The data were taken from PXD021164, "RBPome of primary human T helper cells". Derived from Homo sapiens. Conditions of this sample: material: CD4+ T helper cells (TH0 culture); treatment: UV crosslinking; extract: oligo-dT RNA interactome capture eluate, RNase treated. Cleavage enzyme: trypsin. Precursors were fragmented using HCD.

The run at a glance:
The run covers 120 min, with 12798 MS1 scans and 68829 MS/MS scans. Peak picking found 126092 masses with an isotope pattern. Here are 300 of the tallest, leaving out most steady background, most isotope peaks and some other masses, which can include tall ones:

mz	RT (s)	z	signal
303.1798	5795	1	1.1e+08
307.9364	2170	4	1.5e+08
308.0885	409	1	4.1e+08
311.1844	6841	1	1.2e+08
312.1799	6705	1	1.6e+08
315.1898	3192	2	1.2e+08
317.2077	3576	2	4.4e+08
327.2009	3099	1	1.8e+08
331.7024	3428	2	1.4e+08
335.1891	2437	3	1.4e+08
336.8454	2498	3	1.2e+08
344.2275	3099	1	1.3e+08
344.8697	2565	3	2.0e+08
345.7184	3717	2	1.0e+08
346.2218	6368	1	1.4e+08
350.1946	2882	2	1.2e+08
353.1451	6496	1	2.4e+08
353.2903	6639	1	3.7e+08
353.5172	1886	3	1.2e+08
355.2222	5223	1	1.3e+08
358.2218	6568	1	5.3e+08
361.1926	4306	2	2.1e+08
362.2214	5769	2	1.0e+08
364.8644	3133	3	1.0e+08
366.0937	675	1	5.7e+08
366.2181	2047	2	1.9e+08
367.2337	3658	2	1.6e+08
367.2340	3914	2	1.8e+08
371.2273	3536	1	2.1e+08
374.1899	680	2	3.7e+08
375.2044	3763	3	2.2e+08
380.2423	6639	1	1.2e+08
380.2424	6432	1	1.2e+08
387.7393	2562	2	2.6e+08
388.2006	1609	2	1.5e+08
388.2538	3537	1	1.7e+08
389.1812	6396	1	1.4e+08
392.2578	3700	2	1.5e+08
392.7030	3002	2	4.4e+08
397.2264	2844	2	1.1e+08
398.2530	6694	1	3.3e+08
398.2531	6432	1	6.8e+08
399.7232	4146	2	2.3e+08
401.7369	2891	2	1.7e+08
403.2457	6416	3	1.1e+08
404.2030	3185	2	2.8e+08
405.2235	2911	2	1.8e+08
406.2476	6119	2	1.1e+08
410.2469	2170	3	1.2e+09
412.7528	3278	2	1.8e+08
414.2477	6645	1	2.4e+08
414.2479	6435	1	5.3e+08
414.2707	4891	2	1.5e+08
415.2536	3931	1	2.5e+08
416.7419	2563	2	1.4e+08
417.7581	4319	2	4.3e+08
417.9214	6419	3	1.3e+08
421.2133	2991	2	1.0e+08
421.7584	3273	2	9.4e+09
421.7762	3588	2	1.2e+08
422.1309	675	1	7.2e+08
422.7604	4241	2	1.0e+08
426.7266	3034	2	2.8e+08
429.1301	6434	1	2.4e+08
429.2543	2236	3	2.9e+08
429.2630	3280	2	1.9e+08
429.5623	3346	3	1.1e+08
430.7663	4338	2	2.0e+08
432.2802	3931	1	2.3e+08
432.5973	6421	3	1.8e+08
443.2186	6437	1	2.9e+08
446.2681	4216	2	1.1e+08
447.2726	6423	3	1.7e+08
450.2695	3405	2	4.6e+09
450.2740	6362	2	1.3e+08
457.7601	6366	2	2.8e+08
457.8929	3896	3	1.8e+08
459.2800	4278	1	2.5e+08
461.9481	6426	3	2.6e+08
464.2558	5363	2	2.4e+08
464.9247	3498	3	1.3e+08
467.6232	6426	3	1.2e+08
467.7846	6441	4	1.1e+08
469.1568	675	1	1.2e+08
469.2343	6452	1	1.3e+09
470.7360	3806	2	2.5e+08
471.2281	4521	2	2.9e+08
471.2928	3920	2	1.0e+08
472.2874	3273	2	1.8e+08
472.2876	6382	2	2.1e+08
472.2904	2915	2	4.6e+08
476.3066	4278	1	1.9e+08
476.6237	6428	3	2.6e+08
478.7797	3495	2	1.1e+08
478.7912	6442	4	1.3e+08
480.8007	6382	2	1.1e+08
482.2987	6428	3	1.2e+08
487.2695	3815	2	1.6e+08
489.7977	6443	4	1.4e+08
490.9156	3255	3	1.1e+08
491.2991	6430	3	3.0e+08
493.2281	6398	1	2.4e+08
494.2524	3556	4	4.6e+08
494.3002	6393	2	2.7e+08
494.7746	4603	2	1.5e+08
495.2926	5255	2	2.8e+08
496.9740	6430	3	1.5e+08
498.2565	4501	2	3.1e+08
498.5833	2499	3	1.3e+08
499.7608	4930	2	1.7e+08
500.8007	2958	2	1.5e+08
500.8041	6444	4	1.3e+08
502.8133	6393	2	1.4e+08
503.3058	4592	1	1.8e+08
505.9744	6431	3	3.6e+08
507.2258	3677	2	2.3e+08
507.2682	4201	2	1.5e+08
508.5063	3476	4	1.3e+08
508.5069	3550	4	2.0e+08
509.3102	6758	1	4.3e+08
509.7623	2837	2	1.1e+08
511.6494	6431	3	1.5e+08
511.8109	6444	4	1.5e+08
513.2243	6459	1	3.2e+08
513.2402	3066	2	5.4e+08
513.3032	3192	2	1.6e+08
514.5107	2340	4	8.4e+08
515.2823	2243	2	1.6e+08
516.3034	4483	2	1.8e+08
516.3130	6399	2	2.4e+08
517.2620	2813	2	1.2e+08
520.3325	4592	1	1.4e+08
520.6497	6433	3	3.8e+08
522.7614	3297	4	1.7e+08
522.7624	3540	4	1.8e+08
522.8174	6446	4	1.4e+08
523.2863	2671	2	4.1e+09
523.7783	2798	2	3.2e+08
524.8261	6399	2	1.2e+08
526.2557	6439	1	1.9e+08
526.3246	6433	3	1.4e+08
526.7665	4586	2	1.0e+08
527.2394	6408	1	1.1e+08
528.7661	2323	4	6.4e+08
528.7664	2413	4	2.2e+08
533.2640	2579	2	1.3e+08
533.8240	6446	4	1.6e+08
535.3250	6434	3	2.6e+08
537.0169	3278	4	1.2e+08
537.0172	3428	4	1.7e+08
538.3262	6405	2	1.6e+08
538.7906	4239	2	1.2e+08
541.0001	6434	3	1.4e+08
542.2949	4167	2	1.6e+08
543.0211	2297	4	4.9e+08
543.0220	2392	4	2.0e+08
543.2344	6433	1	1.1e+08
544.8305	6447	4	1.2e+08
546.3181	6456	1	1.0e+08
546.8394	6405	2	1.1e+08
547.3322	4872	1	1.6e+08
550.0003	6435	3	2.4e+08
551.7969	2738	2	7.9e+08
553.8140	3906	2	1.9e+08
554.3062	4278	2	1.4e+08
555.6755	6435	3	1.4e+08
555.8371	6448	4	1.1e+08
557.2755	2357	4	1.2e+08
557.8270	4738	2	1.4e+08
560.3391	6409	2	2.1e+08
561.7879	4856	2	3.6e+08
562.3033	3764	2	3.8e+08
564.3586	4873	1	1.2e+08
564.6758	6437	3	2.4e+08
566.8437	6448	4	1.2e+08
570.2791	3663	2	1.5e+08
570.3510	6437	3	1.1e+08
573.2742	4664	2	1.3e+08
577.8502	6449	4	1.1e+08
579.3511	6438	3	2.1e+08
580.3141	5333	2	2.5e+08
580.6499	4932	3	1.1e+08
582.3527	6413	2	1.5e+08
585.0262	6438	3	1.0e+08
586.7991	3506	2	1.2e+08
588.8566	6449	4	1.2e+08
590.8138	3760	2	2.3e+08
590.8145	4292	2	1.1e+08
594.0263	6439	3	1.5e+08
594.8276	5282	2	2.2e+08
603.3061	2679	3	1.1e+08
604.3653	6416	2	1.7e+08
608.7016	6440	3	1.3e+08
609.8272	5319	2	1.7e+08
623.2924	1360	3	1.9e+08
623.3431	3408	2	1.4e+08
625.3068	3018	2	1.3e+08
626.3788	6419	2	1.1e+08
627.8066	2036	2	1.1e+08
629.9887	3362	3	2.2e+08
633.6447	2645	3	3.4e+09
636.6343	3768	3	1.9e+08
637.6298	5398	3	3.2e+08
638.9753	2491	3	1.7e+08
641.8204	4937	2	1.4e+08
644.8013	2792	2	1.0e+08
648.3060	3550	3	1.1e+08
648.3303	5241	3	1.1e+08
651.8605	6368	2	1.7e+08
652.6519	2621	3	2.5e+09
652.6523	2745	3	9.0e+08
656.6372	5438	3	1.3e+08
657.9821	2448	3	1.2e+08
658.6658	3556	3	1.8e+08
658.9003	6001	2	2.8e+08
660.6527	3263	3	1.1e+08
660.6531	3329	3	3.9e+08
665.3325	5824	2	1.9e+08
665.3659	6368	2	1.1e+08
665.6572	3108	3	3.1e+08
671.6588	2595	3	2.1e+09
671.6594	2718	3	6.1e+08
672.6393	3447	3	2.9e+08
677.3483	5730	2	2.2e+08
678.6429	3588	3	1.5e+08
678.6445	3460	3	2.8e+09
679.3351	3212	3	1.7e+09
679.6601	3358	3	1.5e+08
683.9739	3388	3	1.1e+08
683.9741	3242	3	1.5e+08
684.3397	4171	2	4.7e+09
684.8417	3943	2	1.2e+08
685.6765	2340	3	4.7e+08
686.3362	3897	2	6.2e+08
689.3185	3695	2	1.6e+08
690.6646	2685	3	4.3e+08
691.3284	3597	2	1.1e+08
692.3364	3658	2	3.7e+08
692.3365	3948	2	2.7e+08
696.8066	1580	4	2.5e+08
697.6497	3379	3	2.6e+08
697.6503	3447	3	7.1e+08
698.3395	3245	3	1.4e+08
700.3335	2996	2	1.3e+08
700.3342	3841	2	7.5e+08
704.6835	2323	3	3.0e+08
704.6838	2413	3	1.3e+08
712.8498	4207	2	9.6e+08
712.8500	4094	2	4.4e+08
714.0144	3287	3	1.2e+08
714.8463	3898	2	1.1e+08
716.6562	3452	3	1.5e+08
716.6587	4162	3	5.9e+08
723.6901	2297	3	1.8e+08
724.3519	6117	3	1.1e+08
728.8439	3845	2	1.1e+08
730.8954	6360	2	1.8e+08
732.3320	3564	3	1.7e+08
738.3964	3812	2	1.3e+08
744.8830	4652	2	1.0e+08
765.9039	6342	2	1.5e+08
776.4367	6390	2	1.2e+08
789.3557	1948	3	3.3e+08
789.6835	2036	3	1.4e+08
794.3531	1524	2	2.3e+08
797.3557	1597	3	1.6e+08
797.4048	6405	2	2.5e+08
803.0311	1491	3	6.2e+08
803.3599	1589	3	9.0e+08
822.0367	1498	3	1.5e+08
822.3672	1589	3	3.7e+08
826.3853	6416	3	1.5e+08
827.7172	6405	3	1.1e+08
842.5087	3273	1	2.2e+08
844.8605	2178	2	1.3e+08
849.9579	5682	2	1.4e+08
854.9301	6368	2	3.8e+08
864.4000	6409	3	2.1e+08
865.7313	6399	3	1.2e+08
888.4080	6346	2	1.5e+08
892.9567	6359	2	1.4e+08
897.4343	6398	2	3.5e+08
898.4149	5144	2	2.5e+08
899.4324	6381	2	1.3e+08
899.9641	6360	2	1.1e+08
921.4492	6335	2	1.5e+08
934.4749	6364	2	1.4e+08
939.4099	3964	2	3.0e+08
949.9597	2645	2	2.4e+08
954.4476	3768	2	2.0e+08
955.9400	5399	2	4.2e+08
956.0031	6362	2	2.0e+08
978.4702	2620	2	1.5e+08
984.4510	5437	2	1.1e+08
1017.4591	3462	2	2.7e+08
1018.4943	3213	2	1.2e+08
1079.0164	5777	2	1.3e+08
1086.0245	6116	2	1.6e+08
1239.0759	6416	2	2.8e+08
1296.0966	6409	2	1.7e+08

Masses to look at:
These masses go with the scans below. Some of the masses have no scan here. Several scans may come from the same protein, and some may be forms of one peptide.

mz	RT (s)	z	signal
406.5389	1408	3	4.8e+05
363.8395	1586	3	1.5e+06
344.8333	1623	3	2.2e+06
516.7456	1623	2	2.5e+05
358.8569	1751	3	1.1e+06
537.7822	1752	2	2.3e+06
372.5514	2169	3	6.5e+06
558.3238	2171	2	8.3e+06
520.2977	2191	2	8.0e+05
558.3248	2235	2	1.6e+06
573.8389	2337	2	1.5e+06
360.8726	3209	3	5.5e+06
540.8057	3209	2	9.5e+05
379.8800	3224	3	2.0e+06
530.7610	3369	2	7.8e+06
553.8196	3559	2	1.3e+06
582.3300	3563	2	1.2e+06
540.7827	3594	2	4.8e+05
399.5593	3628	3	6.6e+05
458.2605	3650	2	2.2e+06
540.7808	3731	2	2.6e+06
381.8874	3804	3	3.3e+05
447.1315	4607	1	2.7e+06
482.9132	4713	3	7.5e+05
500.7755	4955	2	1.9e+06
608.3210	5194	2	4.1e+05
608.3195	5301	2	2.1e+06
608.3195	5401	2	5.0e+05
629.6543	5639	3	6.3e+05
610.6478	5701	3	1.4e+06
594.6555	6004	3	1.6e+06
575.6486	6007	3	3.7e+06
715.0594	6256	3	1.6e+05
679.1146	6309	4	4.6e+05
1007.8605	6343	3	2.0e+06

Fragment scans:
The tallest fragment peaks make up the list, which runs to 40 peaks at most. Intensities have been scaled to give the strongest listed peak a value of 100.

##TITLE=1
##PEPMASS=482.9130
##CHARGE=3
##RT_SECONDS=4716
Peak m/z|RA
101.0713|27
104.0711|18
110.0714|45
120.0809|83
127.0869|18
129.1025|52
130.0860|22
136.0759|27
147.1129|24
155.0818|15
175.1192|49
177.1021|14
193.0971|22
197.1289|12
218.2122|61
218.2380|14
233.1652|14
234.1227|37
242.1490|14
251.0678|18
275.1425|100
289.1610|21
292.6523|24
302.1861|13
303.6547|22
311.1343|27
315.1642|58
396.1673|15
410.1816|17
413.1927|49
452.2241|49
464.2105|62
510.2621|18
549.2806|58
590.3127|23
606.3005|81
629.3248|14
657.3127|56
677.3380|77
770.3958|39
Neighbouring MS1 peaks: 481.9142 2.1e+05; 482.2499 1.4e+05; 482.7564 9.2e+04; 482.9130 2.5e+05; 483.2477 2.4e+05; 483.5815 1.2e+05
Sequence: [+57.0215]-AFHPFIAGPYNR
Probability: 0.45
Could also be: AFH[+57.0215]PFIAGPYNR [0.30]
Protein: Vigilin (HDLBP, Q00341), if the peptide is right
Fragment ions, taking the likeliest candidate: 101.0713 -> a1, 110.0714 -> imm. H, 120.0809 -> imm. F, 127.0869 -> int GP-CO, 136.0759 -> imm. Y, 155.0818 -> int GP, 175.1192 -> y1, 242.1490 -> int IAG, 275.1425 -> y4^2+, 289.1610 -> y2, 303.6547 -> y5^2+, 413.1927 -> b3, 452.2241 -> y3, 549.2806 -> y4, 606.3005 -> y5, 657.3127 -> b5, 677.3380 -> y6, 770.3958 -> b6

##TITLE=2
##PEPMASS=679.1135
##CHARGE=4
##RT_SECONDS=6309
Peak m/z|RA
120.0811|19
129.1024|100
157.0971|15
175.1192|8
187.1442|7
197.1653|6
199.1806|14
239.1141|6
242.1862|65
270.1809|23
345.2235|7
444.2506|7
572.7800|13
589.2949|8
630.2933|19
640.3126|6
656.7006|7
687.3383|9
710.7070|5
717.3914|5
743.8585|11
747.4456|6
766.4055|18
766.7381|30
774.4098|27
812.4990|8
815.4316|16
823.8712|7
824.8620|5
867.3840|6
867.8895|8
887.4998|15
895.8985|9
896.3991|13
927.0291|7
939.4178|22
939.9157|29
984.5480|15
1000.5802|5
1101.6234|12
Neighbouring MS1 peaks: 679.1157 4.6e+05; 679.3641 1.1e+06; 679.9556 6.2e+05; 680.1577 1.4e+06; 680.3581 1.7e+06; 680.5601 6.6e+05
Sequence: [+57.0215]-VIFPAAEDKDQDLITIIGKEDAVR
Probability: 0.40
Protein: Vigilin (HDLBP, Q00341), if the peptide is right
Fragment ions: 120.0811 -> imm. F, 129.1024 -> a1, 157.0971 -> b1, 175.1192 -> y1, 242.1862 -> a2, 270.1809 -> b2, 345.2235 -> y3, 444.2506 -> y8^2+, 589.2949 -> y5, 717.3914 -> y6, 766.4055 -> y21^3+, 766.7381 -> y21^3+ iso1, 774.4098 -> y7, 815.4316 -> y22^3+, 887.4998 -> y8, 1000.5802 -> y9, 1101.6234 -> y10

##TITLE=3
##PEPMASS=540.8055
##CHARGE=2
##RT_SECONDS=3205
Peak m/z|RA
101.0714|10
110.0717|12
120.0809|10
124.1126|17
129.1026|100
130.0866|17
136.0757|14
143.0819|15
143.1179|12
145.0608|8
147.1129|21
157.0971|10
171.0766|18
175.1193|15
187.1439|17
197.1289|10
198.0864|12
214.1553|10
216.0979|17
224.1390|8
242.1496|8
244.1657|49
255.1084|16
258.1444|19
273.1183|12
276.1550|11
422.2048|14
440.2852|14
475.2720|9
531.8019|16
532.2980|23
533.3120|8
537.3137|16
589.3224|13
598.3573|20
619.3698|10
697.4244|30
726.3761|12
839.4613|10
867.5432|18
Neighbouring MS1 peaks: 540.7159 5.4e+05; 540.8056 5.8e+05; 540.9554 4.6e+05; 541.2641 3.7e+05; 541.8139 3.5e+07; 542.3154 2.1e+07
Sequence: QLLHLAEEK
Probability: 0.99
Protein: Vigilin (HDLBP, Q00341)
Fragment ions: 101.0714 -> a1, 110.0717 -> imm. H, 129.1026 -> y1-H2O, 130.0866 -> y1-NH3, 147.1129 -> y1, 214.1553 -> a2, 224.1390 -> b2-H2O, 242.1496 -> b2, 258.1444 -> y2-H2O, 276.1550 -> y2, 531.8019 -> p-H2O^2+, 589.3224 -> y5, 726.3761 -> y6, 839.4613 -> y7

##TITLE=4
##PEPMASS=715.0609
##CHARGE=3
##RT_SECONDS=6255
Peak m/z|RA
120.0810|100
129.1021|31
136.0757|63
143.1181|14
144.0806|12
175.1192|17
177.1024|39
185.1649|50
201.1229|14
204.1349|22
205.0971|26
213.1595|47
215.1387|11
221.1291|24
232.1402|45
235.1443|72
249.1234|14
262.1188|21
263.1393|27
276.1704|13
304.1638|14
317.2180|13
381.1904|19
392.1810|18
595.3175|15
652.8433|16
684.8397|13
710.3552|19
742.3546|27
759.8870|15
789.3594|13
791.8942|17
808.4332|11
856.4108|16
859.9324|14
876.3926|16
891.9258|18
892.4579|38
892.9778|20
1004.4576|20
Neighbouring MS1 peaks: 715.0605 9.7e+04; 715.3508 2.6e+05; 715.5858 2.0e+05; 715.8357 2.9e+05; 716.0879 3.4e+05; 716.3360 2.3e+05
Sequence: VIFPAAE[+57.0215]DKDQDLITIIGK
Probability: 0.10
Could also be: VIFPAAEDKDQD[+57.0215]LITIIGK [0.10]; VIFPAAED[+57.0215]KDQDLITIIGK [0.10]; VIFPAAEDKD[+57.0215]QDLITIIGK [0.10]
Protein: Vigilin (HDLBP, Q00341), if the peptide is right
Fragment ions, taking the likeliest candidate: 120.0810 -> imm. F, 129.1021 -> y1-H2O, 185.1649 -> a2, 204.1349 -> y2, 213.1595 -> b2, 317.2180 -> y3, 595.3175 -> y16^3+, 808.4332 -> y14^2+, 892.4579 -> y16^2+

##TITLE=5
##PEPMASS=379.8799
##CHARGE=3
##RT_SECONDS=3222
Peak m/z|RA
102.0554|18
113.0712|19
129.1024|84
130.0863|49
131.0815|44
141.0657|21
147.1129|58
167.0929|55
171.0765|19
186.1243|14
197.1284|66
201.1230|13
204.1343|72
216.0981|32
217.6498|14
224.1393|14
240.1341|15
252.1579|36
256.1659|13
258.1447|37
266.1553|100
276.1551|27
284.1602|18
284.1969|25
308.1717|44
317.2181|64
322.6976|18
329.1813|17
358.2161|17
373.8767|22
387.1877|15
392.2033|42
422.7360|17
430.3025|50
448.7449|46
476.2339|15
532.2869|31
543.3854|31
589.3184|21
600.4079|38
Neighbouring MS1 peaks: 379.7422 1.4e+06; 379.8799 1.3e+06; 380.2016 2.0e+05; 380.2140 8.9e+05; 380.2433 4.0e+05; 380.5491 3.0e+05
Compared with scan 3, the neutral mass is about 57.02 Da heavier. Recurring here: scan 3's y1, y2 and y5.
Sequence: QLLH[+57.0215]LAEEK
Probability: 0.90
Protein: Vigilin (HDLBP, Q00341)
Fragment ions: 102.0554 -> imm. E, 129.1024 -> y1-H2O, 130.0863 -> y1-NH3, 147.1129 -> y1, 224.1393 -> b2-H2O, 258.1447 -> y2-H2O, 266.1553 -> b4-H2O^2+, 276.1551 -> y2, 322.6976 -> b5-H2O^2+, 358.2161 -> b6-H2O^2+, 373.8767 -> p-H2O^3+, 387.1877 -> y3-H2O, 392.2033 -> y6^2+, 422.7360 -> b7-H2O^2+, 448.7449 -> y7^2+, 476.2339 -> y4, 532.2869 -> b4-NH3, 589.3184 -> y5

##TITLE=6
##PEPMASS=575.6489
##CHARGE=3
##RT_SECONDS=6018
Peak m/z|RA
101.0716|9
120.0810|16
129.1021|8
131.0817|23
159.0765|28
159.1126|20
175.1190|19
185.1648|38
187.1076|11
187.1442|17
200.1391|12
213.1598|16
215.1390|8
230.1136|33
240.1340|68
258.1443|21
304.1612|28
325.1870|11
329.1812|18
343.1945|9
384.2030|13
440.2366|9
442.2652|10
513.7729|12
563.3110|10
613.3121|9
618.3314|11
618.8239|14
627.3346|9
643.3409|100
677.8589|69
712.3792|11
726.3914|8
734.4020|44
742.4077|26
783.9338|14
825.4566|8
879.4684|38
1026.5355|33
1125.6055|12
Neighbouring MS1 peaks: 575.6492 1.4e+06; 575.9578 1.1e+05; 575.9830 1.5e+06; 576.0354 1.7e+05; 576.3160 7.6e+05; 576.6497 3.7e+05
Sequence: ASVITQVFHVPLEER
Probability: 0.99
Protein: Vigilin (HDLBP, Q00341)
Fragment ions: 101.0716 -> imm. Q, 120.0810 -> imm. F, 131.0817 -> a2, 159.0765 -> b2, 159.1126 -> int SV-CO, 175.1190 -> y1, 185.1648 -> int VI-CO, 187.1076 -> int SV, 187.1442 -> int IT-CO, 213.1598 -> int VI, 215.1390 -> int IT, 230.1136 -> int TQ, 240.1340 -> b3-H2O, 258.1443 -> b3, 304.1612 -> y2, 325.1870 -> int ITQ-H2O, 329.1812 -> int TQV, 343.1945 -> int ITQ, 384.2030 -> int VFH, 440.2366 -> y7^2+, 442.2652 -> int VITQ, 513.7729 -> y8^2+, 563.3110 -> y9^2+, 618.3314 -> y10-H2O^2+, 618.8239 -> y10-NH3^2+, 627.3346 -> y10^2+, 643.3409 -> y5, 677.8589 -> y11^2+, 734.4020 -> y12^2+, 742.4077 -> y6, 783.9338 -> y13^2+, 879.4684 -> y7, 1026.5355 -> y8, 1125.6055 -> y9

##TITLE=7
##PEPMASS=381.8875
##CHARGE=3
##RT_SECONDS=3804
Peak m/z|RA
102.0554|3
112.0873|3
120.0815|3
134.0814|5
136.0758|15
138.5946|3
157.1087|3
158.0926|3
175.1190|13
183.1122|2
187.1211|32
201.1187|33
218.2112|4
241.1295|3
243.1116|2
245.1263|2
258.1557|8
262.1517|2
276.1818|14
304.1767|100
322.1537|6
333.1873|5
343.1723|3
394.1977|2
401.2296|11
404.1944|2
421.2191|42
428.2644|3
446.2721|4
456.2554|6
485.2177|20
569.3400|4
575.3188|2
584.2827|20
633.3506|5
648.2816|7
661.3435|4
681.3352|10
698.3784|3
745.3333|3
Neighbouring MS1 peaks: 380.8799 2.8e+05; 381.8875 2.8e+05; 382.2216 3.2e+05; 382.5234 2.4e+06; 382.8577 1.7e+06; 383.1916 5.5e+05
Sequence: RE[+57.0215]LLELASR
Probability: 0.25
Could also be: [+57.0215]-RELLELASR [0.10]
Protein: Vigilin (HDLBP, Q00341), if the peptide is right
Fragment ions, taking the likeliest candidate: 102.0554 -> imm. E, 112.0873 -> imm. R-NH3, 157.1087 -> y1-H2O, 158.0926 -> y1-NH3, 175.1190 -> y1, 245.1263 -> y2-NH3, 262.1517 -> y2, 333.1873 -> y3, 343.1723 -> b2, 428.2644 -> a3, 446.2721 -> y4, 456.2554 -> b3, 569.3400 -> b4, 575.3188 -> y5, 698.3784 -> b5

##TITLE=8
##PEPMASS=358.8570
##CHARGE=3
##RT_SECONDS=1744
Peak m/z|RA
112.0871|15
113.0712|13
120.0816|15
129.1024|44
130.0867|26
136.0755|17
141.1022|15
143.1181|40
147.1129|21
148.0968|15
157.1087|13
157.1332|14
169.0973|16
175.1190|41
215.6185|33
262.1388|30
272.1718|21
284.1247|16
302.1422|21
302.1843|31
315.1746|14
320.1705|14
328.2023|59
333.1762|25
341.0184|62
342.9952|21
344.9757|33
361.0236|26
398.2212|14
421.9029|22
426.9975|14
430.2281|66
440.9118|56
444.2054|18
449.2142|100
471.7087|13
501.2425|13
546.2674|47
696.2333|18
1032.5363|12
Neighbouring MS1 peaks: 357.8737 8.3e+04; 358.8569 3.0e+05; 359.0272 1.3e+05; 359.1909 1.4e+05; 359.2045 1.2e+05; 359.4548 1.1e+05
Sequence: RYEPVPADK
Probability: 0.99
Protein: Shiftless antiviral inhibitor of ribosomal frameshifting protein (SHFL, Q9NUL5)
Fragment ions: 112.0871 -> imm. R-NH3, 129.1024 -> y1-H2O, 130.0867 -> y1-NH3, 136.0755 -> imm. Y, 147.1129 -> y1, 215.6185 -> y4^2+, 262.1388 -> y2, 284.1247 -> int PAD, 320.1705 -> b2, 333.1762 -> y3, 430.2281 -> y4, 449.2142 -> b3, 546.2674 -> b4

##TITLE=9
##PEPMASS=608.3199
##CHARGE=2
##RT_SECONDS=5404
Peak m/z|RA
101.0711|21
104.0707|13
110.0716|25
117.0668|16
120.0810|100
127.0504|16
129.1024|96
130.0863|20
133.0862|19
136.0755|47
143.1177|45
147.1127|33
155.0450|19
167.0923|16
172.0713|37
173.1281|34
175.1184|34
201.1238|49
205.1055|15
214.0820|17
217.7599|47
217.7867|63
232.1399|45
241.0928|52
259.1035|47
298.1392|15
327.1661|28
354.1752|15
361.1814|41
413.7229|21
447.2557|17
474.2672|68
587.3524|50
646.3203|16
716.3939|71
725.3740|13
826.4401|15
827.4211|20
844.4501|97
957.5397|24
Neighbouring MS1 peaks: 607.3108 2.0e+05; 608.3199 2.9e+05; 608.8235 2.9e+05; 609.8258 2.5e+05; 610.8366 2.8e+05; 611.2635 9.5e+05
Sequence: GNSLQEILE[+57.0215]R
Probability: 0.70
Protein: Vigilin (HDLBP, Q00341), if the peptide is right
Fragment ions: 101.0711 -> imm. Q, 155.0450 -> b2-NH3, 172.0713 -> b2, 173.1281 -> int SL-CO, 175.1184 -> y1, 201.1238 -> int SL, 241.0928 -> b3-H2O, 259.1035 -> b3, 354.1752 -> b4-H2O, 361.1814 -> y2, 413.7229 -> y6-H2O^2+, 474.2672 -> y3, 587.3524 -> y4, 716.3939 -> y5, 826.4401 -> y6-H2O, 827.4211 -> y6-NH3, 844.4501 -> y6, 957.5397 -> y7

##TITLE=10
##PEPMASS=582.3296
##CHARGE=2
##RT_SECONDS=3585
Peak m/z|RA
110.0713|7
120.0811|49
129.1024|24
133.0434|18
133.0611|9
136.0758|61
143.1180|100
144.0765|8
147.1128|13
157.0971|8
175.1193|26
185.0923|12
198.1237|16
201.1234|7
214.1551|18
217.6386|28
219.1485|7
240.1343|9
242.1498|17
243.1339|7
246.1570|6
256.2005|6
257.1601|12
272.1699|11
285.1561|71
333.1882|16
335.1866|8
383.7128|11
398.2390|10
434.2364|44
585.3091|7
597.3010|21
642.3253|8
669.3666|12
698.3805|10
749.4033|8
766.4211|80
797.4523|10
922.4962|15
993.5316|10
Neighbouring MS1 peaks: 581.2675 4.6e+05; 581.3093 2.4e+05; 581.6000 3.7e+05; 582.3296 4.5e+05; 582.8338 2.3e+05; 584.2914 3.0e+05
Sequence: [+57.0215]-INIPPPSVNR
Probability: 0.70
Protein: Vigilin (HDLBP, Q00341), if the peptide is right
Fragment ions: 143.1180 -> a1, 157.0971 -> int PS-CO, 175.1193 -> y1, 185.0923 -> int PS, 257.1601 -> a2, 285.1561 -> b2, 335.1866 -> y6^2+, 383.7128 -> y7^2+, 398.2390 -> b3, 669.3666 -> y6, 766.4211 -> y7

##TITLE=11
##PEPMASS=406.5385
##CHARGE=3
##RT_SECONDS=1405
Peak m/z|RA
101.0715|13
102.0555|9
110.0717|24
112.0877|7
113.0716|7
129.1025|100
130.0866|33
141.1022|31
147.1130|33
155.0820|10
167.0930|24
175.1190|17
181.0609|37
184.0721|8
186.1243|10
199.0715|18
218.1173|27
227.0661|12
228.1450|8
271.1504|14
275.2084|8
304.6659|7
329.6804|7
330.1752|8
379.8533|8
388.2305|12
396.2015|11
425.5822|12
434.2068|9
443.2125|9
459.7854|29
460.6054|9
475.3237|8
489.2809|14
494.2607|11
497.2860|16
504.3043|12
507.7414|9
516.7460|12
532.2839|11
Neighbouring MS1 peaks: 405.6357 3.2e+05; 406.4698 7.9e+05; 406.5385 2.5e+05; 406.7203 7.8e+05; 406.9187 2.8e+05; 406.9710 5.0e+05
Sequence: KFGSDH[+57.0215]TGVGR
Probability: 0.40
Could also be: [+57.0215]-KFGSDHTGVGR [0.30]; KFGSD[+57.0215]HTGVGR [0.10]; K[+57.0215]FGSDHTGVGR [0.05]
Protein: Shiftless antiviral inhibitor of ribosomal frameshifting protein (SHFL, Q9NUL5)
Fragment ions, taking the likeliest candidate: 110.0717 -> imm. H, 112.0877 -> imm. R-NH3, 175.1190 -> y1, 388.2305 -> y4, 434.2068 -> y8-H2O^2+, 443.2125 -> y8^2+, 489.2809 -> y5

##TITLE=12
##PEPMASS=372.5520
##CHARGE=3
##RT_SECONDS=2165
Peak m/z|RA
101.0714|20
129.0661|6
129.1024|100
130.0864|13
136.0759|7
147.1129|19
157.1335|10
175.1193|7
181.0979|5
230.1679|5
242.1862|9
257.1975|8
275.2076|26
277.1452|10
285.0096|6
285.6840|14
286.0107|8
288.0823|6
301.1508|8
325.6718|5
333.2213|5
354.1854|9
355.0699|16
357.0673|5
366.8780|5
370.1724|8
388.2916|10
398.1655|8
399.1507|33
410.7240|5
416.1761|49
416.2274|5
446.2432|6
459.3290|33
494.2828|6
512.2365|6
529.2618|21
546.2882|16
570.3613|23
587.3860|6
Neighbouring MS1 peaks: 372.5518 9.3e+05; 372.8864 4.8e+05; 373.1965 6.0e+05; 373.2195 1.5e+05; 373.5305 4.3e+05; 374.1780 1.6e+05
Sequence: [+57.0215]-SGVIQDALKK
Probability: 0.65
Could also be: [+57.0215]-SGVIDQALKK [0.05]
Protein: Kinectin (KTN1, Q86UP2), if the peptide is right
Fragment ions, taking the likeliest candidate: 101.0714 -> imm. Q, 129.1024 -> y1-H2O, 130.0864 -> y1-NH3, 147.1129 -> y1, 230.1679 -> y4^2+, 257.1975 -> y2-H2O, 275.2076 -> y2, 301.1508 -> b3, 366.8780 -> p-NH3^3+, 388.2916 -> y3, 459.3290 -> y4

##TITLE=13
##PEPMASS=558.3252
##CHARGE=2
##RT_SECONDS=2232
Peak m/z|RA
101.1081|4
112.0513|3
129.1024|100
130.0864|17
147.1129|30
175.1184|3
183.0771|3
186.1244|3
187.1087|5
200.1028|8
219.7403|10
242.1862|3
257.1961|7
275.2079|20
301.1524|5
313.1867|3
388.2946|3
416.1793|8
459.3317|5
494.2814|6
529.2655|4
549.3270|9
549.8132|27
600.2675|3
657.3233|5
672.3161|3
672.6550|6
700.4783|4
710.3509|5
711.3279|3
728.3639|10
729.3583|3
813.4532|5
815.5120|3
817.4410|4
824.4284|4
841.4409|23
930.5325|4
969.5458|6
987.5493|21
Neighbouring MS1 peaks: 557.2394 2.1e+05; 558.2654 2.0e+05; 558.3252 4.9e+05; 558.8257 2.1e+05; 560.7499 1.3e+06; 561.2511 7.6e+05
Sequence: [+57.0215]-SGVIQDALKK
Probability: 0.65
Protein: Kinectin (KTN1, Q86UP2), if the peptide is right
Fragment ions: 101.1081 -> imm. K, 129.1024 -> y1-H2O, 130.0864 -> y1-NH3, 147.1129 -> y1, 242.1862 -> int LK, 275.2079 -> y2, 301.1524 -> b3, 388.2946 -> y3, 459.3317 -> y4, 549.3270 -> p-H2O^2+, 549.8132 -> p-NH3^2+, 657.3233 -> b6, 710.3509 -> b7-H2O, 711.3279 -> b7-NH3, 728.3639 -> b7, 813.4532 -> a8, 815.5120 -> y7, 824.4284 -> b8-NH3, 841.4409 -> b8, 969.5458 -> b9

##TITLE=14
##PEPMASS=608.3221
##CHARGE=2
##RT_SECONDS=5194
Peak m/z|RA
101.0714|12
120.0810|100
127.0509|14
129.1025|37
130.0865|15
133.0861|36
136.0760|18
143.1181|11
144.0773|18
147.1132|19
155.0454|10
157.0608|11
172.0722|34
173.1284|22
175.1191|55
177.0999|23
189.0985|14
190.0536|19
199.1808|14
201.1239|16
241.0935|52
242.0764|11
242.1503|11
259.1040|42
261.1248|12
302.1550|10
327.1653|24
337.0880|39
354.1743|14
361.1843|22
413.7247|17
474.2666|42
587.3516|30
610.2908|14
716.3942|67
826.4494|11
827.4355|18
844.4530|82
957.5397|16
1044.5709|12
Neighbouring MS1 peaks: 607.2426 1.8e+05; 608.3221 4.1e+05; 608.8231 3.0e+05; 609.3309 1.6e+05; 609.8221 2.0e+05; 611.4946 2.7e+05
Sequence: GNSLQEILE[+57.0215]R
Probability: 0.90
Protein: Vigilin (HDLBP, Q00341)
Fragment ions: 101.0714 -> imm. Q, 144.0773 -> a2, 155.0454 -> b2-NH3, 172.0722 -> b2, 173.1284 -> int SL-CO, 175.1191 -> y1, 201.1239 -> int SL, 241.0935 -> b3-H2O, 242.0764 -> b3-NH3, 242.1503 -> int LQ, 259.1040 -> b3, 354.1743 -> b4-H2O, 361.1843 -> y2, 413.7247 -> y6-H2O^2+, 474.2666 -> y3, 587.3516 -> y4, 716.3942 -> y5, 826.4494 -> y6-H2O, 844.4530 -> y6, 957.5397 -> y7, 1044.5709 -> y8

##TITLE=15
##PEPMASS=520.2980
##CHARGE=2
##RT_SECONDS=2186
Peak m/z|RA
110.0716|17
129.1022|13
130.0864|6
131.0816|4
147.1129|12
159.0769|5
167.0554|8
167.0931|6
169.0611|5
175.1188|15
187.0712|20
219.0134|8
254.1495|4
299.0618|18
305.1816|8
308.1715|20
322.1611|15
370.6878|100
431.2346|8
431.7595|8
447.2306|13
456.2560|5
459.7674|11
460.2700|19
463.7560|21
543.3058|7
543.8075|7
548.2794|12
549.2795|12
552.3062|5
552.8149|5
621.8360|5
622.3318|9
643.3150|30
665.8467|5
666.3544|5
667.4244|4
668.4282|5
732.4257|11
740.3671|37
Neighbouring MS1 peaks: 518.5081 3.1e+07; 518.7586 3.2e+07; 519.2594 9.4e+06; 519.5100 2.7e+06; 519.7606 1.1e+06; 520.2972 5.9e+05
Sequence: LH[+57.0215]NSLIGTK
Probability: 0.55
Protein: Vigilin (HDLBP, Q00341), if the peptide is right
Fragment ions: 110.0716 -> imm. H, 129.1022 -> y1-H2O, 130.0864 -> y1-NH3, 147.1129 -> y1, 305.1816 -> y3, 308.1715 -> b2, 463.7560 -> y8^2+, 622.3318 -> b5, 732.4257 -> y7

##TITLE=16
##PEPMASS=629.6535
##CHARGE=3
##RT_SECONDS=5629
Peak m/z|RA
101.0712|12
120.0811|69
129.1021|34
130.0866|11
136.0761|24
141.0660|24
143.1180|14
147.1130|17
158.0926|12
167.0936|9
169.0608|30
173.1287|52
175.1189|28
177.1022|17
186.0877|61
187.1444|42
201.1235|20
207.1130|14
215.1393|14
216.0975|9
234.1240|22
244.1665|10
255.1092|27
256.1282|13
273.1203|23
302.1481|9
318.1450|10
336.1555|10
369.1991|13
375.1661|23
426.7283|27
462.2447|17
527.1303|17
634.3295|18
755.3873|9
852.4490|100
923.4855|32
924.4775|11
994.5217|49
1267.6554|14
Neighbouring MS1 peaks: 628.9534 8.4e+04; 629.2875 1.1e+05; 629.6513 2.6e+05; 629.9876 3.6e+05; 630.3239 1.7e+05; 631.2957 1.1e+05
Sequence: ANSFTVSSVAAPSWLH[+57.0215]R
Probability: 0.75
Protein: Vigilin (HDLBP, Q00341), if the peptide is right
Fragment ions: 120.0811 -> imm. F, 158.0926 -> a2, 169.0608 -> b2-NH3, 173.1287 -> int TV-CO, 175.1189 -> y1, 186.0877 -> b2, 201.1235 -> int TV, 255.1092 -> b3-H2O, 256.1282 -> int APS, 273.1203 -> b3, 318.1450 -> int SFT-H2O, 336.1555 -> int SFT, 369.1991 -> y2, 426.7283 -> y6^2+, 462.2447 -> y7^2+, 634.3295 -> y11^2+, 755.3873 -> y5, 852.4490 -> y6, 923.4855 -> y7, 994.5217 -> y8, 1267.6554 -> y11

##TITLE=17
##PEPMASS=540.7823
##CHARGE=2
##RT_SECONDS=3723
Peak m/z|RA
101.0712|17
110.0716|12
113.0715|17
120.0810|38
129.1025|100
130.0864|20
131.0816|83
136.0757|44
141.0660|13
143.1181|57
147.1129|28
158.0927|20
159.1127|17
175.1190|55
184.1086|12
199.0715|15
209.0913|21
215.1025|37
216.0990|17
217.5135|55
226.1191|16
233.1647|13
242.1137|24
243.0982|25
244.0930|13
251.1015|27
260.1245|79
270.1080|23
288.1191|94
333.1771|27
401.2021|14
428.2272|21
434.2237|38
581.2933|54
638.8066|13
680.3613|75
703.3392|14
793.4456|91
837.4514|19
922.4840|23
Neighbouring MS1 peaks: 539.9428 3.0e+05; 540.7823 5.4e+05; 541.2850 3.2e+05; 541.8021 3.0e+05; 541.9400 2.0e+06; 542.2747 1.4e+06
Sequence: [+57.0215]-TEIVFTGEK
Probability: 0.80
Could also be: TE[+57.0215]IVFTGEK [0.05]
Protein: Vigilin (HDLBP, Q00341)
Fragment ions, taking the likeliest candidate: 120.0810 -> imm. F, 129.1025 -> y1-H2O, 130.0864 -> y1-NH3, 131.0816 -> a1, 147.1129 -> y1, 260.1245 -> a2, 270.1080 -> b2-H2O, 288.1191 -> b2, 333.1771 -> y3, 401.2021 -> b3, 434.2237 -> y4, 581.2933 -> y5, 680.3613 -> y6, 793.4456 -> y7, 922.4840 -> y8

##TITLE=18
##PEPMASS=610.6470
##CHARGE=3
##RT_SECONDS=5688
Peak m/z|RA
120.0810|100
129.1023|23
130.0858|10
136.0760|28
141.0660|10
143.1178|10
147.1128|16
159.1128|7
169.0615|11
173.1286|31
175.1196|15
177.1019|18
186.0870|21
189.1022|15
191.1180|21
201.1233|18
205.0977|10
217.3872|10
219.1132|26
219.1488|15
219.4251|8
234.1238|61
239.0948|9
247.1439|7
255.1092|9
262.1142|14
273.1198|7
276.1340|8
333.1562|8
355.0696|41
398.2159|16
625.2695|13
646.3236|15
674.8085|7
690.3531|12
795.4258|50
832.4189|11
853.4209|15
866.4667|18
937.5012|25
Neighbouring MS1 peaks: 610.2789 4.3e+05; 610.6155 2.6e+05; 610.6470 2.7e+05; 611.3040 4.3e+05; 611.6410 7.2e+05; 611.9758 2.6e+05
Sequence: ANSFTVSSVAAPSWLHR
Probability: 0.90
Protein: Vigilin (HDLBP, Q00341)
Fragment ions: 120.0810 -> imm. F, 169.0615 -> b2-NH3, 175.1196 -> y1, 186.0870 -> b2, 255.1092 -> b3-H2O, 273.1198 -> b3, 398.2159 -> y6^2+, 795.4258 -> y6, 866.4667 -> y7, 937.5012 -> y8

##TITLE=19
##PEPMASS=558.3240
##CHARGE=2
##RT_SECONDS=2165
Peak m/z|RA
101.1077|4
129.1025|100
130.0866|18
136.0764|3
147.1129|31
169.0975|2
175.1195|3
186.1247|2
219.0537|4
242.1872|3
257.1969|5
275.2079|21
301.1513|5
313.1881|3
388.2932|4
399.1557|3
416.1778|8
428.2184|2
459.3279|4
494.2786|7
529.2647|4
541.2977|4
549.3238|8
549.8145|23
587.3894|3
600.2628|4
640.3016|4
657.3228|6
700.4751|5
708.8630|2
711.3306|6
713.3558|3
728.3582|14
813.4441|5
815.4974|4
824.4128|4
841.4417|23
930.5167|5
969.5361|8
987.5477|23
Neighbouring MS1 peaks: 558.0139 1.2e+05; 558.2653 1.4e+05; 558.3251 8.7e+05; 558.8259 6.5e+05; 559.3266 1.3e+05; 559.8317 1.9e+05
Sequence: [+57.0215]-SGVIQDALKK
Probability: 0.65
Protein: Kinectin (KTN1, Q86UP2), if the peptide is right
Fragment ions: 101.1077 -> imm. K, 129.1025 -> y1-H2O, 130.0866 -> y1-NH3, 147.1129 -> y1, 242.1872 -> int LK, 257.1969 -> y2-H2O, 275.2079 -> y2, 301.1513 -> b3, 388.2932 -> y3, 459.3279 -> y4, 549.3238 -> p-H2O^2+, 549.8145 -> p-NH3^2+, 657.3228 -> b6, 711.3306 -> b7-NH3, 728.3582 -> b7, 813.4441 -> a8, 815.4974 -> y7, 824.4128 -> b8-NH3, 841.4417 -> b8, 969.5361 -> b9

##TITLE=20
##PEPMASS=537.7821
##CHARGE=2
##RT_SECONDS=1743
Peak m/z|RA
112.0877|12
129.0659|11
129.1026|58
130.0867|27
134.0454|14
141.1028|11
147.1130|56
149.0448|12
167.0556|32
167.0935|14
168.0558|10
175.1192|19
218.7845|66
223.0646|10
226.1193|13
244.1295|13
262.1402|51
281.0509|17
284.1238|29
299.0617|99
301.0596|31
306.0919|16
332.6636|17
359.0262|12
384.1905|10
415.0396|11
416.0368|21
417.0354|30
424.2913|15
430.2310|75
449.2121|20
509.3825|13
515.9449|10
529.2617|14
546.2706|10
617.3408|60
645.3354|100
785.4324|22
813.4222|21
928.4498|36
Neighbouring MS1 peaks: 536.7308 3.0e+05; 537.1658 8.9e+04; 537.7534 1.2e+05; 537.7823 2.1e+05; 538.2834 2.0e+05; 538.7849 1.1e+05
Same neutral mass as scan 8, in a different charge state and at about the same time. Shared peaks include scan 8's b3, b4, y1, y2 and y4.
Sequence: RYEPVPADK
Probability: 0.99
Protein: Shiftless antiviral inhibitor of ribosomal frameshifting protein (SHFL, Q9NUL5)
Fragment ions: 112.0877 -> imm. R-NH3, 129.1026 -> y1-H2O, 130.0867 -> y1-NH3, 147.1130 -> y1, 244.1295 -> y2-H2O, 262.1402 -> y2, 284.1238 -> int PAD, 430.2310 -> y4, 449.2121 -> b3, 529.2617 -> p-NH3^2+, 546.2706 -> b4, 617.3408 -> a5, 645.3354 -> b5, 785.4324 -> a7, 813.4222 -> b7, 928.4498 -> b8

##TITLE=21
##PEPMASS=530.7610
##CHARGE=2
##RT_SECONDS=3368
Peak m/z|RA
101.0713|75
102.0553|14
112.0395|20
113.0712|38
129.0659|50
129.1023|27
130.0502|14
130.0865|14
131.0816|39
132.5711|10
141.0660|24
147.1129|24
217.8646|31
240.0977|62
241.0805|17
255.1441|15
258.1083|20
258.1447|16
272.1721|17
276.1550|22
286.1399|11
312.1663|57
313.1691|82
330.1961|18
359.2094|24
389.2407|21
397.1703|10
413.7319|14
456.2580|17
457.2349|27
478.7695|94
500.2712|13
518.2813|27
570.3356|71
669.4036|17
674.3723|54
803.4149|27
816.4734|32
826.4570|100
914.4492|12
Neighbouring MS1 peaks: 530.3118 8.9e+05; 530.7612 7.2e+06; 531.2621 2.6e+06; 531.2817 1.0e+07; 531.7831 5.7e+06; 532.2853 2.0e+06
Sequence: [+42.0106]-SQEGVELEK
Probability: 0.99
Protein: Shiftless antiviral inhibitor of ribosomal frameshifting protein (SHFL, Q9NUL5)
Fragment ions: 101.0713 -> imm. Q, 102.0553 -> a1, 129.1023 -> y1-H2O, 130.0502 -> b1, 130.0865 -> y1-NH3, 147.1129 -> y1, 240.0977 -> b2-H2O, 241.0805 -> b2-NH3, 258.1083 -> b2, 258.1447 -> y2-H2O, 276.1550 -> y2, 286.1399 -> int EGV, 389.2407 -> y3, 457.2349 -> y8-H2O^2+, 500.2712 -> y4-H2O, 518.2813 -> y4, 674.3723 -> y6, 803.4149 -> y7, 914.4492 -> y8-NH3

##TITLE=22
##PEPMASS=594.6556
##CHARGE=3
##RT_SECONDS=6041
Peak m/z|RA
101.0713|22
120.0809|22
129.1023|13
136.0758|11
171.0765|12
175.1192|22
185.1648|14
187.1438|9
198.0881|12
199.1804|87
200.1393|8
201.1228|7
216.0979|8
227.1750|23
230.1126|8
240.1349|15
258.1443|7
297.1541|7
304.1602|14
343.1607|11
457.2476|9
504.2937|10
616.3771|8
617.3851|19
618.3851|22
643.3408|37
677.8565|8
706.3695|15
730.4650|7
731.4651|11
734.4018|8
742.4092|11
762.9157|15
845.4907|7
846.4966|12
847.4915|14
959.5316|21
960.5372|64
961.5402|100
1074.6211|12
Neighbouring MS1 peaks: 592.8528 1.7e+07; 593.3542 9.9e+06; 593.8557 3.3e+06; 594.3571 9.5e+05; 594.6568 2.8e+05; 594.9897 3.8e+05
Sequence: [+57.0215]-ASVITQVFHVPLEER
Probability: 0.20
Could also be: ASVITQVFH[+57.0215]VPLEER [0.15]
Protein: Vigilin (HDLBP, Q00341), if the peptide is right
Fragment ions, taking the likeliest candidate: 101.0713 -> a1, 120.0809 -> imm. F, 175.1192 -> y1, 198.0881 -> b2-H2O, 216.0979 -> b2, 297.1541 -> b3-H2O, 304.1602 -> y2, 643.3408 -> y5, 677.8565 -> y11^2+, 734.4018 -> y12^2+, 742.4092 -> y6

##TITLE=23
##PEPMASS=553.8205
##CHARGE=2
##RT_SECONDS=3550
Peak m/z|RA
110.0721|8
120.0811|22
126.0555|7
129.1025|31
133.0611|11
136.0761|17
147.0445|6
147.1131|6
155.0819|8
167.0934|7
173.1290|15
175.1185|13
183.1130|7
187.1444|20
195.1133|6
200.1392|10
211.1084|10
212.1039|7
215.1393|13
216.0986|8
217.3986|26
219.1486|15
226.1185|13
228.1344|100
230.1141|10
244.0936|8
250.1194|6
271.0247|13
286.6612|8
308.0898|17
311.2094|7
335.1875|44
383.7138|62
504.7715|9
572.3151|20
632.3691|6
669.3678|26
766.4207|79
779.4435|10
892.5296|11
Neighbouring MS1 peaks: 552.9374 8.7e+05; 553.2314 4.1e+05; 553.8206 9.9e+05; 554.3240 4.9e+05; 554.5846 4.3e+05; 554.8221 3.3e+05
Sequence: INIPPPSVNR
Probability: 0.99
Protein: Vigilin (HDLBP, Q00341)
Fragment ions: 175.1185 -> y1, 195.1133 -> int PP, 200.1392 -> a2, 211.1084 -> b2-NH3, 228.1344 -> b2, 286.6612 -> y5^2+, 335.1875 -> y6^2+, 383.7138 -> y7^2+, 572.3151 -> y5, 669.3678 -> y6, 766.4207 -> y7

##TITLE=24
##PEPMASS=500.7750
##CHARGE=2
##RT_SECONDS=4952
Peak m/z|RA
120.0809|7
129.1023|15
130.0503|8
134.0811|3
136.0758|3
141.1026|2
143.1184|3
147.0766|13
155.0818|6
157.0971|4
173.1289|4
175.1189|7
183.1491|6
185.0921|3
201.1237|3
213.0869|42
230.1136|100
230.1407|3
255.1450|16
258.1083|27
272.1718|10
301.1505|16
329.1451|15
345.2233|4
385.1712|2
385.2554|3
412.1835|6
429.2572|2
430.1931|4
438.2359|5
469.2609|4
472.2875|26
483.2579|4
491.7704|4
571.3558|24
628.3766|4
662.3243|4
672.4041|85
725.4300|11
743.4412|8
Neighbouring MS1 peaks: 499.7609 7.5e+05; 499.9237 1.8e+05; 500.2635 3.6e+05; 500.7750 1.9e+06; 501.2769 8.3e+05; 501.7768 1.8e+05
Sequence: [+57.0215]-AEATVIPSR
Probability: 0.50
Could also be: AE[+57.0215]ATVIPSR [0.15]
Protein: Membrane-spanning 4-domains subfamily A member 10 (MS4A10, Q96PG2), if the peptide is right
Fragment ions, taking the likeliest candidate: 157.0971 -> int PS-CO, 173.1289 -> int TV-CO, 175.1189 -> y1, 185.0921 -> int PS, 201.1237 -> int TV, 230.1136 -> a2, 258.1083 -> b2, 301.1505 -> a3, 329.1451 -> b3, 412.1835 -> b4-H2O, 430.1931 -> b4, 472.2875 -> y4, 491.7704 -> p-H2O^2+, 571.3558 -> y5, 672.4041 -> y6, 725.4300 -> y7-H2O, 743.4412 -> y7

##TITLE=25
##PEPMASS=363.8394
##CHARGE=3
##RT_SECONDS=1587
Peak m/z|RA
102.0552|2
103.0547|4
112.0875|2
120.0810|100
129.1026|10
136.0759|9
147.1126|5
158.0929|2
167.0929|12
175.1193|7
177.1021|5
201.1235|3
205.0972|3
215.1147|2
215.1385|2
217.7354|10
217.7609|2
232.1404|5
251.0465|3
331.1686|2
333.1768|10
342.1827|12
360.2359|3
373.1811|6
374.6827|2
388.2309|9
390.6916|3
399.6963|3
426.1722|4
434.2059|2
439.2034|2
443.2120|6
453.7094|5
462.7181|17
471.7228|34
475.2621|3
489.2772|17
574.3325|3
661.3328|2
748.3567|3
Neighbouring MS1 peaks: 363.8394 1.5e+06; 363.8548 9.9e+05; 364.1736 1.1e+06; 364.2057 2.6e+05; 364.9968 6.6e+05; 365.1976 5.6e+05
Sequence: FGSDH[+57.0215]TGVGR
Probability: 0.90
Protein: Shiftless antiviral inhibitor of ribosomal frameshifting protein (SHFL, Q9NUL5)
Fragment ions: 112.0875 -> imm. R-NH3, 120.0810 -> imm. F, 158.0929 -> y1-NH3, 175.1193 -> y1, 177.1021 -> a2, 205.0972 -> b2, 215.1147 -> y2-NH3, 232.1404 -> y2, 333.1768 -> y6-H2O^2+, 342.1827 -> y6^2+, 388.2309 -> y4, 390.6916 -> y7-H2O^2+, 399.6963 -> y7^2+, 434.2059 -> y8-H2O^2+, 443.2120 -> y8^2+, 462.7181 -> y9-H2O^2+, 471.7228 -> y9^2+, 489.2772 -> y5

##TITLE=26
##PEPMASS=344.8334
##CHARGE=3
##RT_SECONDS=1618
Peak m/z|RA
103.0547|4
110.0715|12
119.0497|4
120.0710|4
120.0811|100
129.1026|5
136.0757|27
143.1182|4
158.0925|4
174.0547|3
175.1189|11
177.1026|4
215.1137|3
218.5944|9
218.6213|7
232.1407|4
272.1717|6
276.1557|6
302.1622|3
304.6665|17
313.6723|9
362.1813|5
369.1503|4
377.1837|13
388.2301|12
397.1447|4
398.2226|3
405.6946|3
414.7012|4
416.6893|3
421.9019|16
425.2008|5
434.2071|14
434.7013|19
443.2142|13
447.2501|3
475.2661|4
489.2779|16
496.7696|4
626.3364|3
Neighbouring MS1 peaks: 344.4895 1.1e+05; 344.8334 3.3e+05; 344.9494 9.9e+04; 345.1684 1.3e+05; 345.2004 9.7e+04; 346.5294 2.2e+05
Relative to scan 25, the neutral mass is about 57.02 Da lighter. Shared peaks include that scan's y1, y2, y4 and y5. Shifted by that mass, divided by the ion's charge: that scan's y6^2+ to 313.6723, y8^2+ to 414.7012, y9^2+ to 443.2142.
Sequence: FGSDHTGVGR
Probability: 0.99
Protein: Shiftless antiviral inhibitor of ribosomal frameshifting protein (SHFL, Q9NUL5)
Fragment ions: 110.0715 -> imm. H, 120.0811 -> imm. F, 158.0925 -> y1-NH3, 175.1189 -> y1, 177.1026 -> a2, 215.1137 -> y2-NH3, 232.1407 -> y2, 304.6665 -> y6-H2O^2+, 313.6723 -> y6^2+, 362.1813 -> y7-H2O^2+, 388.2301 -> y4, 397.1447 -> int GSDH, 405.6946 -> y8-H2O^2+, 414.7012 -> y8^2+, 434.2071 -> y9-H2O^2+, 434.7013 -> y9-NH3^2+, 443.2142 -> y9^2+, 489.2779 -> y5, 626.3364 -> y6

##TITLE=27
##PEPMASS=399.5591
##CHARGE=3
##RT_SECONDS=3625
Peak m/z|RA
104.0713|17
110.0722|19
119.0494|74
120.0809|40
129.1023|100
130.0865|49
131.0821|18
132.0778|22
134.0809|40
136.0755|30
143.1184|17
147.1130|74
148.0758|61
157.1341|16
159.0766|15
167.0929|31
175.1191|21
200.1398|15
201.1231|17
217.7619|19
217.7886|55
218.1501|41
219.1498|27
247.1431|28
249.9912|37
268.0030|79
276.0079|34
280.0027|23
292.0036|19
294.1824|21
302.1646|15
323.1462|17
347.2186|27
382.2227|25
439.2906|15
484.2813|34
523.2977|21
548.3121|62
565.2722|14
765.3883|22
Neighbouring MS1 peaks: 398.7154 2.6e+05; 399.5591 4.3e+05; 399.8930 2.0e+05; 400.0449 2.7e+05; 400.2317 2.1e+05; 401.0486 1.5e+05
Sequence: TGAH[+57.0215]LELSLAK
Probability: 0.50
Could also be: TGAHLE[+57.0215]LSLAK [0.20]
Protein: Vigilin (HDLBP, Q00341), if the peptide is right
Fragment ions, taking the likeliest candidate: 110.0722 -> imm. H, 129.1023 -> y1-H2O, 130.0865 -> y1-NH3, 131.0821 -> a2, 147.1130 -> y1, 159.0766 -> b2, 200.1398 -> y2-H2O, 201.1231 -> y2-NH3, 218.1501 -> y2, 323.1462 -> int GAH[+57.0215], 484.2813 -> y8^2+, 548.3121 -> y10^2+

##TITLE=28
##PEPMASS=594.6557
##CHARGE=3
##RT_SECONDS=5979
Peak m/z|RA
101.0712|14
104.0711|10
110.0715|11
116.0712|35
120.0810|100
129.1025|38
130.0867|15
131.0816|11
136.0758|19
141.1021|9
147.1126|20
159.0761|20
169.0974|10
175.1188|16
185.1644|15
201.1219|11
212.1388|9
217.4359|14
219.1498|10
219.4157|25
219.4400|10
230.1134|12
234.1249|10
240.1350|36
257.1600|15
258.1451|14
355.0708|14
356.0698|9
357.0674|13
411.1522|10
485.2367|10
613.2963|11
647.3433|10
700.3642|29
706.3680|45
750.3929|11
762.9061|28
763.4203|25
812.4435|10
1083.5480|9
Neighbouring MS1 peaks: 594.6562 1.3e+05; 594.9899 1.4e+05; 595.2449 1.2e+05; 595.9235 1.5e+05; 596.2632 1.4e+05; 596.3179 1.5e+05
Sequence: ASVITQVFHVPLE[+57.0215]ER
Probability: 0.20
Could also be: ASVITQVFHVPLEE[+57.0215]R [0.15]
Protein: Vigilin (HDLBP, Q00341), if the peptide is right
Fragment ions, taking the likeliest candidate: 101.0712 -> imm. Q, 110.0715 -> imm. H, 120.0810 -> imm. F, 131.0816 -> a2, 159.0761 -> b2, 175.1188 -> y1, 230.1134 -> int TQ, 240.1350 -> b3-H2O, 258.1451 -> b3, 700.3642 -> y5, 706.3680 -> y11^2+, 762.9061 -> y12^2+, 812.4435 -> y13^2+, 1083.5480 -> y8

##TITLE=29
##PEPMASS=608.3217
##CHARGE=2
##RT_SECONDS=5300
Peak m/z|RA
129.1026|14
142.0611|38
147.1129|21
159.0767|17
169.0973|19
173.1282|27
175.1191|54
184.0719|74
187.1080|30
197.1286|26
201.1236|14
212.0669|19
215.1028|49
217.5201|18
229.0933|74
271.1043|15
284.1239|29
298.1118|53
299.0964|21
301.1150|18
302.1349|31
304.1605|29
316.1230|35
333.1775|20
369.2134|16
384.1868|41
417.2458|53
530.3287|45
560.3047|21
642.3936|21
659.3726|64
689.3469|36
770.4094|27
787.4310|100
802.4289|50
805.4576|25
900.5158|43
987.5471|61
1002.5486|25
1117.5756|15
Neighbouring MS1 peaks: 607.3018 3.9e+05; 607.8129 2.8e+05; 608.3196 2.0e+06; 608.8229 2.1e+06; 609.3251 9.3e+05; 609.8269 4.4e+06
Sequence: [+57.0215]-GNSLQEILER
Probability: 0.60
Protein: Vigilin (HDLBP, Q00341), if the peptide is right
Fragment ions: 173.1282 -> int SL-CO, 175.1191 -> y1, 201.1236 -> int SL, 212.0669 -> b2-NH3, 229.0933 -> b2, 298.1118 -> b3-H2O, 299.0964 -> b3-NH3, 304.1605 -> y2, 316.1230 -> b3, 417.2458 -> y3, 530.3287 -> y4, 659.3726 -> y5, 770.4094 -> y6-NH3, 787.4310 -> y6, 900.5158 -> y7, 987.5471 -> y8

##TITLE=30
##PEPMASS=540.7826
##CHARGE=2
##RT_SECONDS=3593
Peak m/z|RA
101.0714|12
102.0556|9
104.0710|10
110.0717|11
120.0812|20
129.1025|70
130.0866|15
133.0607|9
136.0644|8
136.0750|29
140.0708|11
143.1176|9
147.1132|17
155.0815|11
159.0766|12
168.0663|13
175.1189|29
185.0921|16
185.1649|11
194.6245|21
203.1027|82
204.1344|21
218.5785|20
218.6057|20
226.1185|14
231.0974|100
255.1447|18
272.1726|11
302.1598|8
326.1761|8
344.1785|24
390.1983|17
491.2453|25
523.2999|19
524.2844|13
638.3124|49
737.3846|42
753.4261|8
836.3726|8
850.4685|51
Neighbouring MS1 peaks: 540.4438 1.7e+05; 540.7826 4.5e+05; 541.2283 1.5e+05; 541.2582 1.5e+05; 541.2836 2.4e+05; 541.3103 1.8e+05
Sequence: TEIVFTGE[+57.0215]K
Probability: 0.75
Protein: Vigilin (HDLBP, Q00341), if the peptide is right
Fragment ions: 102.0556 -> imm. E, 120.0812 -> imm. F, 129.1025 -> y1-H2O, 130.0866 -> y1-NH3, 147.1132 -> y1, 159.0766 -> int TG, 203.1027 -> a2, 231.0974 -> b2, 326.1761 -> b3-H2O, 344.1785 -> b3, 390.1983 -> y3, 491.2453 -> y4, 638.3124 -> y5, 737.3846 -> y6, 850.4685 -> y7

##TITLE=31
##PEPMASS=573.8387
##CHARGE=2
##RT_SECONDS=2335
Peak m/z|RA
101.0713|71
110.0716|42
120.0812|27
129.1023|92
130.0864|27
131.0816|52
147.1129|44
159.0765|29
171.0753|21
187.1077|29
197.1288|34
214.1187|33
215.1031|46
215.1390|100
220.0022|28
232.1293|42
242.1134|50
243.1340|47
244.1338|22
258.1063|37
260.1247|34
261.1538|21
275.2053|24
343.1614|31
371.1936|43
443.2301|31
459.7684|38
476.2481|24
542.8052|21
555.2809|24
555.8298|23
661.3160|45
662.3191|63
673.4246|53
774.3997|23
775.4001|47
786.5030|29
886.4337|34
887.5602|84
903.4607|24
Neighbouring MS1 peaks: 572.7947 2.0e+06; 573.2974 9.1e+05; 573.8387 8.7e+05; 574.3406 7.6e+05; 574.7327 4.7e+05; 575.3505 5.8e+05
Sequence: [+57.0215]-TTTIAVEVKK
Probability: 0.80
Protein: Vigilin (HDLBP, Q00341), if the peptide is right
Fragment ions: 129.1023 -> y1-H2O, 130.0864 -> y1-NH3, 131.0816 -> a1, 147.1129 -> y1, 159.0765 -> b1, 232.1293 -> a2, 242.1134 -> b2-H2O, 260.1247 -> b2, 275.2053 -> y2, 343.1614 -> b3-H2O, 673.4246 -> y6, 786.5030 -> y7, 887.5602 -> y8

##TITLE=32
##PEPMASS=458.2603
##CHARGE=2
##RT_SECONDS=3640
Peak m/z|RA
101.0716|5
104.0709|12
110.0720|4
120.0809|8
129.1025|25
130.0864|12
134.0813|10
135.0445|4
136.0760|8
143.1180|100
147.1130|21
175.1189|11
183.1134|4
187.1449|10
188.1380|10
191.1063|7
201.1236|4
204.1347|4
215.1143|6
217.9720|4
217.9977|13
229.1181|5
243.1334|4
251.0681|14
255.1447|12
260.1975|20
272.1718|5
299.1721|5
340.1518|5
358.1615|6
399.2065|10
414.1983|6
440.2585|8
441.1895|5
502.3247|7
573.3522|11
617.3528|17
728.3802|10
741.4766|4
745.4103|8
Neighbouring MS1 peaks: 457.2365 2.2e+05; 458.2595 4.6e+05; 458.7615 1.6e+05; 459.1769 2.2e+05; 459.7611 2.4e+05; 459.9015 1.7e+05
Sequence: [+57.0215]-LQDLELK
Probability: 0.90
Protein: Vigilin (HDLBP, Q00341) (or a close relative)
Fragment ions: 101.0716 -> imm. Q, 129.1025 -> y1-H2O, 130.0864 -> y1-NH3, 143.1180 -> a1, 147.1130 -> y1, 201.1236 -> int DL-CO, 229.1181 -> int DL, 243.1334 -> int LE, 260.1975 -> y2, 299.1721 -> b2, 340.1518 -> int DLE-H2O, 358.1615 -> int DLE, 414.1983 -> b3, 502.3247 -> y4, 617.3528 -> y5, 728.3802 -> y6-NH3, 745.4103 -> y6

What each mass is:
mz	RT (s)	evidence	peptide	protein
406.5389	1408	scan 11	KFGSDH[+57.0215]TGVGR (site uncertain)	SHFL
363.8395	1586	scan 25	FGSDH[+57.0215]TGVGR	SHFL
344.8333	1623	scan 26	FGSDHTGVGR	SHFL
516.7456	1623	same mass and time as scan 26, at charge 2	FGSDHTGVGR	SHFL
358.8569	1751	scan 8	RYEPVPADK	SHFL
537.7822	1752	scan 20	RYEPVPADK	SHFL
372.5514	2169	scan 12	[+57.0215]-SGVIQDALKK (uncertain)	KTN1, if the peptide is right
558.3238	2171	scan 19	[+57.0215]-SGVIQDALKK (uncertain)	KTN1, if the peptide is right
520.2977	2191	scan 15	LH[+57.0215]NSLIGTK (uncertain)	HDLBP, if the peptide is right
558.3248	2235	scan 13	[+57.0215]-SGVIQDALKK (uncertain)	KTN1, if the peptide is right
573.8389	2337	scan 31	[+57.0215]-TTTIAVEVKK (uncertain)	HDLBP, if the peptide is right
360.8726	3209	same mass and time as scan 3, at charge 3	QLLHLAEEK	HDLBP
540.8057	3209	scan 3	QLLHLAEEK	HDLBP
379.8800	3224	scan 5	QLLH[+57.0215]LAEEK	HDLBP
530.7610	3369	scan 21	[+42.0106]-SQEGVELEK	SHFL
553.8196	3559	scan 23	INIPPPSVNR	HDLBP
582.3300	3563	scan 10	[+57.0215]-INIPPPSVNR (uncertain)	HDLBP, if the peptide is right
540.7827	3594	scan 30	TEIVFTGE[+57.0215]K (uncertain)	HDLBP, if the peptide is right
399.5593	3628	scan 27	TGAH[+57.0215]LELSLAK (uncertain)	HDLBP, if the peptide is right
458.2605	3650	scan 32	[+57.0215]-LQDLELK	HDLBP (or a close relative)
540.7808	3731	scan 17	[+57.0215]-TEIVFTGEK (site uncertain)	HDLBP
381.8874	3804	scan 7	RE[+57.0215]LLELASR (only a guess)	HDLBP, if the peptide is right
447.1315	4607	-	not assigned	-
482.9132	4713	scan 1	[+57.0215]-AFHPFIAGPYNR (only a guess)	HDLBP, if the peptide is right
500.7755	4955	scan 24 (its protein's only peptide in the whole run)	[+57.0215]-AEATVIPSR (uncertain)	MS4A10, if the peptide is right (rests on one peptide)
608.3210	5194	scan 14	GNSLQEILE[+57.0215]R	HDLBP
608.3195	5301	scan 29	[+57.0215]-GNSLQEILER (uncertain)	HDLBP, if the peptide is right
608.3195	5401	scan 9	GNSLQEILE[+57.0215]R (uncertain)	HDLBP, if the peptide is right
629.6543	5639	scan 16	ANSFTVSSVAAPSWLH[+57.0215]R (uncertain)	HDLBP, if the peptide is right
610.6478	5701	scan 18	ANSFTVSSVAAPSWLHR	HDLBP
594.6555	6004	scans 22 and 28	[+57.0215]-ASVITQVFHVPLEER (only a guess)	HDLBP, if the peptide is right
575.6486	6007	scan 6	ASVITQVFHVPLEER	HDLBP
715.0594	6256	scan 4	VIFPAAE[+57.0215]DKDQDLITIIGK (only a guess)	HDLBP, if the peptide is right
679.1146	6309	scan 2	[+57.0215]-VIFPAAEDKDQDLITIIGKEDAVR (only a guess)	HDLBP, if the peptide is right
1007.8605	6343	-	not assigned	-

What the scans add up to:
- Scans 3, 5, 6, 14, 17, 18, 23 and 32: 7 peptides of Vigilin (HDLBP, Q00341). These scans cover residues 73-87, 173-179, 256-274, 315-324, 361-377 and 715-723 of its 1268 residues. 1 of the peptides could also come from a close relative. Scans 1, 2, 4, 7, 9, 10, 15, 16, 22, 27, 28, 29, 30 and 31 may belong here too.
- Scans 8, 11, 20, 21, 25 and 26: 4 peptides of Shiftless antiviral inhibitor of ribosomal frameshifting protein (SHFL, Q9NUL5). These scans cover residues 2-10, 34-44 and 138-146 of its 291 residues.